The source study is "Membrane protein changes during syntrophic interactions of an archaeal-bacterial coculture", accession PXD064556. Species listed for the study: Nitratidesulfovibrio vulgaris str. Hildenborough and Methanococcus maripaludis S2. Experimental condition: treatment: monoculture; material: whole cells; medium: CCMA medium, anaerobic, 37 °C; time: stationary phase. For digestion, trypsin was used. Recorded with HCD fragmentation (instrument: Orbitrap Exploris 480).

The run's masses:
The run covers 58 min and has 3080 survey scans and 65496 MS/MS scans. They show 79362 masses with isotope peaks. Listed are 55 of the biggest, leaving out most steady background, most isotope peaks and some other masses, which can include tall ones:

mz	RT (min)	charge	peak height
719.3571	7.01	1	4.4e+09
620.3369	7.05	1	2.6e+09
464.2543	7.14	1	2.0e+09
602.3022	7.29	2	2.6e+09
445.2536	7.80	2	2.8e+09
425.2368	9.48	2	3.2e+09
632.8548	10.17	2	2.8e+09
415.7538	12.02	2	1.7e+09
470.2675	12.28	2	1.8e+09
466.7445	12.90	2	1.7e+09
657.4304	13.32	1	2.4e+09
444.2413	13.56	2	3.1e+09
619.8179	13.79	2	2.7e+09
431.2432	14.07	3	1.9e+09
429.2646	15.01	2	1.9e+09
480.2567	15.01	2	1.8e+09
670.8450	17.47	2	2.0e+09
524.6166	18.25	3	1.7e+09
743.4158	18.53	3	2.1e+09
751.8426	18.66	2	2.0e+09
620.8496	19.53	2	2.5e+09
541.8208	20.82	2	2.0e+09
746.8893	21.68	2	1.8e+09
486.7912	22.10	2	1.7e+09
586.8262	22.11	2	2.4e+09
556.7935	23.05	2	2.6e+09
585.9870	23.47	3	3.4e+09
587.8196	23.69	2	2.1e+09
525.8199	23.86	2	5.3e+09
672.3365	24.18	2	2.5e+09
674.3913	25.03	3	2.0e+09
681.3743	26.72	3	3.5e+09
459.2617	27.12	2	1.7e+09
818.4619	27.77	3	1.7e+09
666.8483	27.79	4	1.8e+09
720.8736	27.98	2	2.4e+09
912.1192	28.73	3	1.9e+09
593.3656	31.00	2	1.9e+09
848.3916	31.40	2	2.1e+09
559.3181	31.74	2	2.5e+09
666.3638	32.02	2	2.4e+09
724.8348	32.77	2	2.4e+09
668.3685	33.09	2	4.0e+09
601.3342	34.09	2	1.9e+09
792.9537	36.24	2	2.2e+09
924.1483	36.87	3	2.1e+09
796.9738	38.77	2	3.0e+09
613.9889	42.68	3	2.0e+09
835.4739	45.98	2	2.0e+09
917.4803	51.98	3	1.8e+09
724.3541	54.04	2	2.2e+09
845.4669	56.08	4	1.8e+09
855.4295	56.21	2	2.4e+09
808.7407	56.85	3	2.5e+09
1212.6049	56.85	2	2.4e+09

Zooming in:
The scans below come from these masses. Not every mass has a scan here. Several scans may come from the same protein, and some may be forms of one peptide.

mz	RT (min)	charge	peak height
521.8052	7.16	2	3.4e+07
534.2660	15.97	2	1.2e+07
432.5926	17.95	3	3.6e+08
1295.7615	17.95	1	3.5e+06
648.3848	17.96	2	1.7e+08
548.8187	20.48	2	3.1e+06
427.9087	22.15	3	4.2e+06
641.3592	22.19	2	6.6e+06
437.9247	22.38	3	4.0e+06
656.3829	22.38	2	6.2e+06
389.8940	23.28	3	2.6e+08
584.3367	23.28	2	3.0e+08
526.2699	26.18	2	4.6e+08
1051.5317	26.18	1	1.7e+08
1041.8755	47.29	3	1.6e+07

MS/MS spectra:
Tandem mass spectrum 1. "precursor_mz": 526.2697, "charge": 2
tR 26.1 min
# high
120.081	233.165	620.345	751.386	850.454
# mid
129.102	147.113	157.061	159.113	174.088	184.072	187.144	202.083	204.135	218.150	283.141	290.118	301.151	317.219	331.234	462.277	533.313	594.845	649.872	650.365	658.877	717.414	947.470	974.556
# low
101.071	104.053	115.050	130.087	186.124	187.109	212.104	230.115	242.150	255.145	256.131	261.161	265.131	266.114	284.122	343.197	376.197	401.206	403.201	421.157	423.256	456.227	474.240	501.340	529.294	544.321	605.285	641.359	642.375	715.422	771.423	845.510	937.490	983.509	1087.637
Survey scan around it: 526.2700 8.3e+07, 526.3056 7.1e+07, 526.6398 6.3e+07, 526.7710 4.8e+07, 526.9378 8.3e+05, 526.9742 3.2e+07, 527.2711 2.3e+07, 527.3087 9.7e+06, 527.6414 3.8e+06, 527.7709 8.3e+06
Proposed peptide: NSVMSAMLAK
Probability correct: 0.99
Interpreted peaks: 147.113 -> y1; 218.150 -> y2; 331.234 -> y3; 462.277 -> y4; 533.313 -> y5; 620.345 -> y6; 751.386 -> y7; 376.197 -> y7(2+); 850.454 -> y8; 937.490 -> y9; 202.083 -> b2; 301.151 -> b3; 129.102 -> y1-H2O; 130.087 -> y1-NH3; 184.072 -> b2-H2O; 283.141 -> b3-H2O; 284.122 -> b3-NH3; 174.088 -> a2; 159.113 -> SV-CO internal; 187.109 -> SV internal; 290.118 -> MSA internal; 403.201 -> SAML internal; 421.157 -> MSAM internal; 104.053 -> M immonium
Probably mixed in: FIQTIEKSEALIGK (3+, m/z 526.30): 204.135 -> y2; 261.161 -> b2; 317.219 -> y3; 501.340 -> y5; 717.414 -> y7; 845.510 -> y8; 974.556 -> y9; 1087.637 -> y10

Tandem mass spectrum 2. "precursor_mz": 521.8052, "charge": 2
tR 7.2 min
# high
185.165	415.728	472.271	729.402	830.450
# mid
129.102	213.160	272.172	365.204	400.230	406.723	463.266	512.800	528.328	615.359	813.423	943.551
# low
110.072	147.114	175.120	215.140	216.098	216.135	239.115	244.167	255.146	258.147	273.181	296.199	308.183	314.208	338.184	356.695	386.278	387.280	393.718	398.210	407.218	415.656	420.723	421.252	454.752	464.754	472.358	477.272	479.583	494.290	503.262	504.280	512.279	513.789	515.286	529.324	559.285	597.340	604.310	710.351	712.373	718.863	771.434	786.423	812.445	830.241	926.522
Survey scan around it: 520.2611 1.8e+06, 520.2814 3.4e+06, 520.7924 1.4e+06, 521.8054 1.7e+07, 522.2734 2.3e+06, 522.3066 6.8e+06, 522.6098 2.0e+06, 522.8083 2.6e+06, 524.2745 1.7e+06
Proposed peptide: VLTNSKQPR
Probability correct: 0.99
Interpreted peaks: 175.120 -> y1; 272.172 -> y2; 400.230 -> y3; 528.328 -> y4; 615.359 -> y5; 308.183 -> y5(2+); 729.402 -> y6; 365.204 -> y6(2+); 830.450 -> y7; 415.728 -> y7(2+); 472.271 -> y8(2+); 213.160 -> b2; 314.208 -> b3; 515.286 -> b5; 771.434 -> b7; 255.146 -> y2-NH3; 712.373 -> y6-NH3; 356.695 -> y6-NH3(2+); 812.445 -> y7-H2O; 813.423 -> y7-NH3; 406.723 -> y7-H2O(2+); 407.218 -> y7-NH3(2+); 463.266 -> y8-H2O(2+); 296.199 -> b3-H2O; 185.165 -> a2; 512.800 -> precursor-H2O(2+); 215.140 -> LT internal; 216.098 -> TN internal; 216.135 -> SK internal

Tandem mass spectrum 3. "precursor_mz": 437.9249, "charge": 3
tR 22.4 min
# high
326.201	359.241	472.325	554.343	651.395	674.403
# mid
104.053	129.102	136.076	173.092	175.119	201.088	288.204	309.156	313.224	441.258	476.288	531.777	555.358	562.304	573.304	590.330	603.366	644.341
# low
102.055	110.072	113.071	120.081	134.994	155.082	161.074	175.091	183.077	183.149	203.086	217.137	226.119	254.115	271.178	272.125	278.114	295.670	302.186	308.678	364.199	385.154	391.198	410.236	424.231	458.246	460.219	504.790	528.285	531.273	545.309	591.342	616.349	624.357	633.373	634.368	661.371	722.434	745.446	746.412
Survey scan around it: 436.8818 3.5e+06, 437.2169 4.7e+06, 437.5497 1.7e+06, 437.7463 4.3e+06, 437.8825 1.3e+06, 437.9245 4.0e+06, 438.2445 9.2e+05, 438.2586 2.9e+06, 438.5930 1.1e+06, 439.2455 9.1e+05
Proposed peptide: KALYNAPLH[Oxidation]LR
Probability correct: 0.75
Interpreted peaks: 175.119 -> y1; 288.204 -> y2; 441.258 -> y3; 554.343 -> y4; 651.395 -> y5; 326.201 -> y5(2+); 722.434 -> y6; 313.224 -> b3; 476.288 -> b4; 590.330 -> b5; 295.670 -> b5(2+); 661.371 -> b6; 271.178 -> y2-NH3; 424.231 -> y3-NH3; 634.368 -> y5-NH3; 573.304 -> b5-NH3; 644.341 -> b6-NH3; 633.373 -> a6; 278.114 -> YN internal; 364.199 -> PLH[Oxidation] internal; 391.198 -> LYN internal; 110.072 -> H immonium; 136.076 -> Y immonium

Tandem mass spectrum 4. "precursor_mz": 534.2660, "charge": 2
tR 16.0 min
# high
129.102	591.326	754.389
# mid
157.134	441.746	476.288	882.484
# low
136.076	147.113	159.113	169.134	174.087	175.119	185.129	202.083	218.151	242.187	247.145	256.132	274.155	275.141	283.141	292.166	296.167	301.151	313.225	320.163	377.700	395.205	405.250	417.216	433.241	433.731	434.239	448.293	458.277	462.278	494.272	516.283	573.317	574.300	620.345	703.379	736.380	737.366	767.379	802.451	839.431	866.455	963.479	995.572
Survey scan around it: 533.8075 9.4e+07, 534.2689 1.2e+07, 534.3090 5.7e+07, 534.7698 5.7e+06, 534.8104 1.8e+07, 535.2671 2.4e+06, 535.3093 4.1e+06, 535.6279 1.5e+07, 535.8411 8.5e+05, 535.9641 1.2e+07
Against scan 1, this peptide measures about 15.99 Da heavier. Recurring here: that scan's b2, b3, y1, y2, y4 and y6. Moved by the same mass: that scan's y7 to 767.379, y8 to 866.455.
Proposed peptide: NSVM[Oxidation]SAMLAK
Probability correct: 0.90
Interpreted peaks: 147.113 -> y1; 218.151 -> y2; 462.278 -> y4; 620.345 -> y6; 767.379 -> y7; 866.455 -> y8; 433.731 -> y8(2+); 202.083 -> b2; 301.151 -> b3; 129.102 -> y1-H2O; 516.283 -> y5-NH3; 703.379 -> y7-CH4SO; 802.451 -> y8-CH4SO; 283.141 -> b3-H2O; 174.087 -> a2
Probably mixed in: AIKYPVGYR (2+, m/z 533.81): 175.119 -> y1; 185.129 -> b2; 313.225 -> b3; 395.205 -> y3; 476.288 -> b4; 494.272 -> y4; 591.326 -> y5; 754.389 -> y6; 882.484 -> y7; 995.572 -> y8

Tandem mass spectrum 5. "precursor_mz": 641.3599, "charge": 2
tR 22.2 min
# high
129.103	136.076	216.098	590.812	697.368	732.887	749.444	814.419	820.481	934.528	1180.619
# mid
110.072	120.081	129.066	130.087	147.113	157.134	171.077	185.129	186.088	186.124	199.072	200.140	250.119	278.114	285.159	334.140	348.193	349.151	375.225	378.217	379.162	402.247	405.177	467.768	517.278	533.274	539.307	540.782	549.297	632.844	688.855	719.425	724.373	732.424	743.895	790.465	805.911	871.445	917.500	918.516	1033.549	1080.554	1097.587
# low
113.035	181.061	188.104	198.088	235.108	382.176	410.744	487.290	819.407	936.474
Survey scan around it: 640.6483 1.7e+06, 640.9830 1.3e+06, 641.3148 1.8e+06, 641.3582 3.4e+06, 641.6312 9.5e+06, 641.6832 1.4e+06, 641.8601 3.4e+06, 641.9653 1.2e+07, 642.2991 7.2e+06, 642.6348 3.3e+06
Proposed peptide: ALYNAPLHLRN
Probability correct: 0.99
Interpreted peaks: 402.247 -> y3; 539.307 -> y4; 749.444 -> y6; 375.225 -> y6(2+); 820.481 -> y7; 410.744 -> y7(2+); 934.528 -> y8; 467.768 -> y8(2+); 1097.587 -> y9; 549.297 -> y9(2+); 185.129 -> b2; 348.193 -> b3; 533.274 -> b5; 732.424 -> y6-NH3; 917.500 -> y8-NH3; 1080.554 -> y9-NH3; 540.782 -> y9-NH3(2+); 157.134 -> a2; 632.844 -> precursor-NH3(2+); 349.151 -> YNA internal; 110.072 -> H immonium; 136.076 -> Y immonium

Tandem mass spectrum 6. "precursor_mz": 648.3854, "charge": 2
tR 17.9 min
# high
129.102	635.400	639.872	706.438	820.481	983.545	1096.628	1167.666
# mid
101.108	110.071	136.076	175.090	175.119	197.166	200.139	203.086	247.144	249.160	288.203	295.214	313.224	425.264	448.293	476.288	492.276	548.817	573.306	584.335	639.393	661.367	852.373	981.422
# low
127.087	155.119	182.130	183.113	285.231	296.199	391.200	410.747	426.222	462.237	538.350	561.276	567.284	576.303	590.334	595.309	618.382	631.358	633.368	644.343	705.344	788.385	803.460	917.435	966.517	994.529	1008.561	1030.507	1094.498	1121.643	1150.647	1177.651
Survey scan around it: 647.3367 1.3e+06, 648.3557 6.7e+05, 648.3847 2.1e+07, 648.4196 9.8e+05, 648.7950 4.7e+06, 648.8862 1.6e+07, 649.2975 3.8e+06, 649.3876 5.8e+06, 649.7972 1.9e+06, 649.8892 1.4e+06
Proposed peptide: KALYNAPLHLR
Probability correct: 0.99
Interpreted peaks: 175.119 -> y1; 288.203 -> y2; 425.264 -> y3; 538.350 -> y4; 635.400 -> y5; 706.438 -> y6; 820.481 -> y7; 410.747 -> y7(2+); 983.545 -> y8; 492.276 -> y8(2+); 1096.628 -> y9; 548.817 -> y9(2+); 1167.666 -> y10; 584.335 -> y10(2+); 200.139 -> b2; 313.224 -> b3; 476.288 -> b4; 590.334 -> b5; 661.367 -> b6; 1008.561 -> b9; 1121.643 -> b10; 803.460 -> y7-NH3; 966.517 -> y8-NH3; 1150.647 -> y10-NH3; 182.130 -> b2-H2O; 183.113 -> b2-NH3; 295.214 -> b3-H2O; 296.199 -> b3-NH3; 573.306 -> b5-NH3; 644.343 -> b6-NH3; 101.108 -> a1; 285.231 -> a3; 448.293 -> a4; 639.872 -> precursor-NH3(2+); 391.200 -> LYN internal; 462.237 -> ALYN internal; 110.071 -> H immonium; 136.076 -> Y immonium
Probably mixed in: AMLEM[Oxidation]ESDNLK (2+, m/z 648.80): 203.086 -> b2; 576.303 -> y5; 705.344 -> y6; 852.373 -> y7; 981.422 -> y8

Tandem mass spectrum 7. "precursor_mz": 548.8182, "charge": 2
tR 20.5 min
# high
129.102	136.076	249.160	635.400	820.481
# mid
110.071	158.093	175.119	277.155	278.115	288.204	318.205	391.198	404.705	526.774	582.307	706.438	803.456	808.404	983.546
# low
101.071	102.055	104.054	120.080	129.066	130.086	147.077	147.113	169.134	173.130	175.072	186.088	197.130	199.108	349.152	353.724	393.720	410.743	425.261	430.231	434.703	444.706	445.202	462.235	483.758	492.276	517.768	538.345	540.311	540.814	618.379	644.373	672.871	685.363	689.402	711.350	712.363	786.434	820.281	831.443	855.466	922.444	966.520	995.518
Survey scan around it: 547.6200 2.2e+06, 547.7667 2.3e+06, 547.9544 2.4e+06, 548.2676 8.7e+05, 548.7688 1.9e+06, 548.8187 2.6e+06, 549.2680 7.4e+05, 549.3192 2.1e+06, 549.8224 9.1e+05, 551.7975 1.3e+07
Compared with scan 6, the neutral mass is about 199.13 Da lighter. Shared peaks include that scan's y3, y4, y5, y6, y7, y7(2+), y8 and y8(2+). Moved by the same mass: scan 6's b4 to 277.155 (b2 here), b5 to 391.198 (b3 here), b6 to 462.235 (b4 here).
Proposed peptide: LYNAPLHLR
Probability correct: 0.99
Interpreted peaks: 175.119 -> y1; 288.204 -> y2; 425.261 -> y3; 538.345 -> y4; 635.400 -> y5; 318.205 -> y5(2+); 706.438 -> y6; 353.724 -> y6(2+); 820.481 -> y7; 410.743 -> y7(2+); 983.546 -> y8; 492.276 -> y8(2+); 277.155 -> b2; 391.198 -> b3; 462.235 -> b4; 158.093 -> y1-NH3; 618.379 -> y5-NH3; 803.456 -> y7-NH3; 966.520 -> y8-NH3; 483.758 -> y8-NH3(2+); 249.160 -> a2; 186.088 -> NA internal; 278.115 -> YN internal; 349.152 -> YNA internal; 110.071 -> H immonium; 136.076 -> Y immonium

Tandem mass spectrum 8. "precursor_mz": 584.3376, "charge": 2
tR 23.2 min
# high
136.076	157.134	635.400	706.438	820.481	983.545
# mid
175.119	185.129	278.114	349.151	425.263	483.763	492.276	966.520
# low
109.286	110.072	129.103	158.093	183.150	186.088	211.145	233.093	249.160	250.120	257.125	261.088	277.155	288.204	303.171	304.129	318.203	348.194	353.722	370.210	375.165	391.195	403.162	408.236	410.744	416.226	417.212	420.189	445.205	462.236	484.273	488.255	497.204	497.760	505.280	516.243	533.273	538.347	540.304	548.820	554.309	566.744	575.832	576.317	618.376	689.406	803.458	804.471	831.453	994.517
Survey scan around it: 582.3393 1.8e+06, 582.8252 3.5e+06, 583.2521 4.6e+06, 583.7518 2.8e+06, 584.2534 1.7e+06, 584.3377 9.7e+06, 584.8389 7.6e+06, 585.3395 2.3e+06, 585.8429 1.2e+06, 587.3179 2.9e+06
Compared with scan 7, this peptide measures about 71.04 Da heavier. The peaks in common include that scan's y5, y5(2+), y6, y6(2+), y7, y7(2+), y8 and y8(2+). Moved by the same mass: scan 7's b2 to 348.194 (b3 here), b3 to 462.236 (b4 here), b4 to 533.273 (b5 here).
Proposed peptide: ALYNAPLHLR
Probability correct: 0.99
Interpreted peaks: 175.119 -> y1; 288.204 -> y2; 425.263 -> y3; 538.347 -> y4; 635.400 -> y5; 318.203 -> y5(2+); 706.438 -> y6; 353.722 -> y6(2+); 820.481 -> y7; 410.744 -> y7(2+); 983.545 -> y8; 492.276 -> y8(2+); 548.820 -> y9(2+); 185.129 -> b2; 348.194 -> b3; 462.236 -> b4; 533.273 -> b5; 158.093 -> y1-NH3; 408.236 -> y3-NH3; 618.376 -> y5-NH3; 689.406 -> y6-NH3; 803.458 -> y7-NH3; 966.520 -> y8-NH3; 483.763 -> y8-NH3(2+); 540.304 -> y9-NH3(2+); 445.205 -> b4-NH3; 516.243 -> b5-NH3; 157.134 -> a2; 505.280 -> a5; 183.150 -> PL-CO internal; 186.088 -> NA internal; 211.145 -> PL internal; 249.160 -> LY-CO internal; 250.120 -> YN-CO internal; 277.155 -> LY internal; 278.114 -> YN internal; 349.151 -> YNA internal; 391.195 -> LYN internal; 110.072 -> H immonium; 136.076 -> Y immonium

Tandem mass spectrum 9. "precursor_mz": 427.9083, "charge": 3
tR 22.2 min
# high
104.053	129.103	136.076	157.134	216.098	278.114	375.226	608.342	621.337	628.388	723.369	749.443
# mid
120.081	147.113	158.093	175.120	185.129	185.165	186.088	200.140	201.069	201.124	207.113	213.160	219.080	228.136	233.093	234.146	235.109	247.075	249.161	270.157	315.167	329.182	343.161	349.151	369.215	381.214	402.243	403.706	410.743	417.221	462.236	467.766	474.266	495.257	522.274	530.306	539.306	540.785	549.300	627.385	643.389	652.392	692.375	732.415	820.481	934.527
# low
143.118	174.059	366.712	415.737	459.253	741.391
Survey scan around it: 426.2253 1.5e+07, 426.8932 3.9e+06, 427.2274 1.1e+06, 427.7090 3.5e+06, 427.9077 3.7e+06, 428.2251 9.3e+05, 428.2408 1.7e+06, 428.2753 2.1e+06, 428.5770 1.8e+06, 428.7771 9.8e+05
The same neutral mass as scan 5, at another charge and at about the same time. Recurring here: that scan's y4, y6, y6(2+), y7, y7(2+), y8, y8(2+) and y9(2+).
Proposed peptide: ALYNAPLHLRN
Probability correct: 0.99
Interpreted peaks: 402.243 -> y3; 539.306 -> y4; 270.157 -> y4(2+); 652.392 -> y5; 749.443 -> y6; 375.226 -> y6(2+); 820.481 -> y7; 410.743 -> y7(2+); 934.527 -> y8; 467.766 -> y8(2+); 549.300 -> y9(2+); 185.129 -> b2; 462.236 -> b4; 522.274 -> y4-NH3; 732.415 -> y6-NH3; 366.712 -> y6-NH3(2+); 459.253 -> y8-NH3(2+); 540.785 -> y9-NH3(2+); 157.134 -> a2; 349.151 -> YNA internal; 136.076 -> Y immonium

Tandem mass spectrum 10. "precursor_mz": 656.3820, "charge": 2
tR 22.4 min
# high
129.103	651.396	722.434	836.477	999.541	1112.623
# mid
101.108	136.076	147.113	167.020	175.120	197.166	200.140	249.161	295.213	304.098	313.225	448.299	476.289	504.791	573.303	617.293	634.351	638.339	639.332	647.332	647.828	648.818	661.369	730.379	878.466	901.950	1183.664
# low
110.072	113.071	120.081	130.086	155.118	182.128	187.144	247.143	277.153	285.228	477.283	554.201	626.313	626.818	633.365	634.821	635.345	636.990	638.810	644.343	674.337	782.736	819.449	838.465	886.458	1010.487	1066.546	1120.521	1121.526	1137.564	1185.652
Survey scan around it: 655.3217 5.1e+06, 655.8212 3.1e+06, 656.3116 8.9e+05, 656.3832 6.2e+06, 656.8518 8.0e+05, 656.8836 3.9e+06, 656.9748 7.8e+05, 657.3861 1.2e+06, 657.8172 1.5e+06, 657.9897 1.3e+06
Compared with scan 6, this peptide measures about 15.99 Da heavier. Shared peaks include that scan's b2, b3, b4, b6 and y1. Shifted by that mass: that scan's y5 to 651.396, y6 to 722.434, y7 to 836.477, y8 to 999.541, y9 to 1112.623.
Proposed peptide: KALYNAPLH[Oxidation]LR
Probability correct: 0.60
Alternatives: KALYNAP[Oxidation]LHLR (confidence 0.10)
The peaks do not settle the modification site.
Interpreted peaks, assuming the first: 175.120 -> y1; 651.396 -> y5; 722.434 -> y6; 836.477 -> y7; 999.541 -> y8; 1112.623 -> y9; 1183.664 -> y10; 200.140 -> b2; 313.225 -> b3; 476.289 -> b4; 661.369 -> b6; 819.449 -> y7-NH3; 182.128 -> b2-H2O; 295.213 -> b3-H2O; 573.303 -> b5-NH3; 644.343 -> b6-NH3; 101.108 -> a1; 285.228 -> a3; 249.161 -> LY-CO internal; 277.153 -> LY internal; 477.283 -> PLH[Oxidation]L internal; 110.072 -> H immonium; 136.076 -> Y immonium

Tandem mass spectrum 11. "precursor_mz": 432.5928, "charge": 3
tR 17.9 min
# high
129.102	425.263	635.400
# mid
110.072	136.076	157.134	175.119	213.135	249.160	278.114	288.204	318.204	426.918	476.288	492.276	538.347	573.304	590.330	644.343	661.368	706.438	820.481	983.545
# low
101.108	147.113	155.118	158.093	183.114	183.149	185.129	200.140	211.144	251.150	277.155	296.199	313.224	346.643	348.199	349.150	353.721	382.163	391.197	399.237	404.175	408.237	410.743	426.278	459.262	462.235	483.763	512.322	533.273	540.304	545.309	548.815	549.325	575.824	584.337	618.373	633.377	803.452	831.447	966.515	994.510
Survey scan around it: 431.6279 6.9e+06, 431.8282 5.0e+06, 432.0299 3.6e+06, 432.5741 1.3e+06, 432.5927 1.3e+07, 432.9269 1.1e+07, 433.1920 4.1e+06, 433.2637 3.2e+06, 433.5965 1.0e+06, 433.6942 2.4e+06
Same neutral mass as scan 6, in a different charge state and at about the same time. The peaks in common include scan 6's y5, y6, y7, y7(2+), y8, y8(2+), y9(2+) and y10(2+).
Proposed peptide: KALYNAPLHLR
Probability correct: 0.99
Interpreted peaks: 175.119 -> y1; 288.204 -> y2; 425.263 -> y3; 213.135 -> y3(2+); 538.347 -> y4; 635.400 -> y5; 318.204 -> y5(2+); 706.438 -> y6; 353.721 -> y6(2+); 820.481 -> y7; 410.743 -> y7(2+); 983.545 -> y8; 492.276 -> y8(2+); 548.815 -> y9(2+); 584.337 -> y10(2+); 200.140 -> b2; 313.224 -> b3; 476.288 -> b4; 590.330 -> b5; 661.368 -> b6; 158.093 -> y1-NH3; 408.237 -> y3-NH3; 618.373 -> y5-NH3; 803.452 -> y7-NH3; 966.515 -> y8-NH3; 483.763 -> y8-NH3(2+); 540.304 -> y9-NH3(2+); 575.824 -> y10-NH3(2+); 183.114 -> b2-NH3; 296.199 -> b3-NH3; 459.262 -> b4-NH3; 573.304 -> b5-NH3; 644.343 -> b6-NH3; 101.108 -> a1; 633.377 -> a6; 426.918 -> precursor-NH3(3+); 157.134 -> AL-CO internal; 183.149 -> PL-CO internal; 185.129 -> AL internal; 211.144 -> PL internal; 249.160 -> LY-CO internal; 251.150 -> LH internal; 277.155 -> LY internal; 278.114 -> YN internal; 349.150 -> YNA internal; 391.197 -> LYN internal; 462.235 -> ALYN internal; 110.072 -> H immonium; 136.076 -> Y immonium

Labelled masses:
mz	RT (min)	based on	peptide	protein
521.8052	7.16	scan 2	VLTNSKQPR	rpl24
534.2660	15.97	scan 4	NSVM[Oxidation]SAMLAK	rpl24
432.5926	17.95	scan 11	KALYNAPLHLR	rpl24
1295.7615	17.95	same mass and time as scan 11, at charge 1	KALYNAPLHLR	rpl24
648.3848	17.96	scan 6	KALYNAPLHLR	rpl24
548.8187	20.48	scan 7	LYNAPLHLR	rpl24
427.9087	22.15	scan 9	ALYNAPLHLRN	rpl24
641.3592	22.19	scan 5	ALYNAPLHLRN	rpl24
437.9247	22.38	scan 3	KALYNAPLH[Oxidation]LR (uncertain)	rpl24, if the peptide is right
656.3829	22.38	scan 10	KALYNAPLH[Oxidation]LR (uncertain)	rpl24, if the peptide is right
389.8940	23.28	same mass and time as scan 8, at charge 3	ALYNAPLHLR	rpl24
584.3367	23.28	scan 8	ALYNAPLHLR	rpl24
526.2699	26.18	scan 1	NSVMSAMLAK	rpl24
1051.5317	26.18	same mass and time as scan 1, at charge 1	NSVMSAMLAK	rpl24
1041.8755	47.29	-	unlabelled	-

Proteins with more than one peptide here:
- Scans 1, 2, 4, 5, 6, 7, 8, 9 and 11: 6 peptides of Large ribosomal subunit protein uL24 (rpl24, Q6LXE2). These scans cover residues 2-10 and 14-34 of its 119 residues. Scans 3 and 10 may belong here too.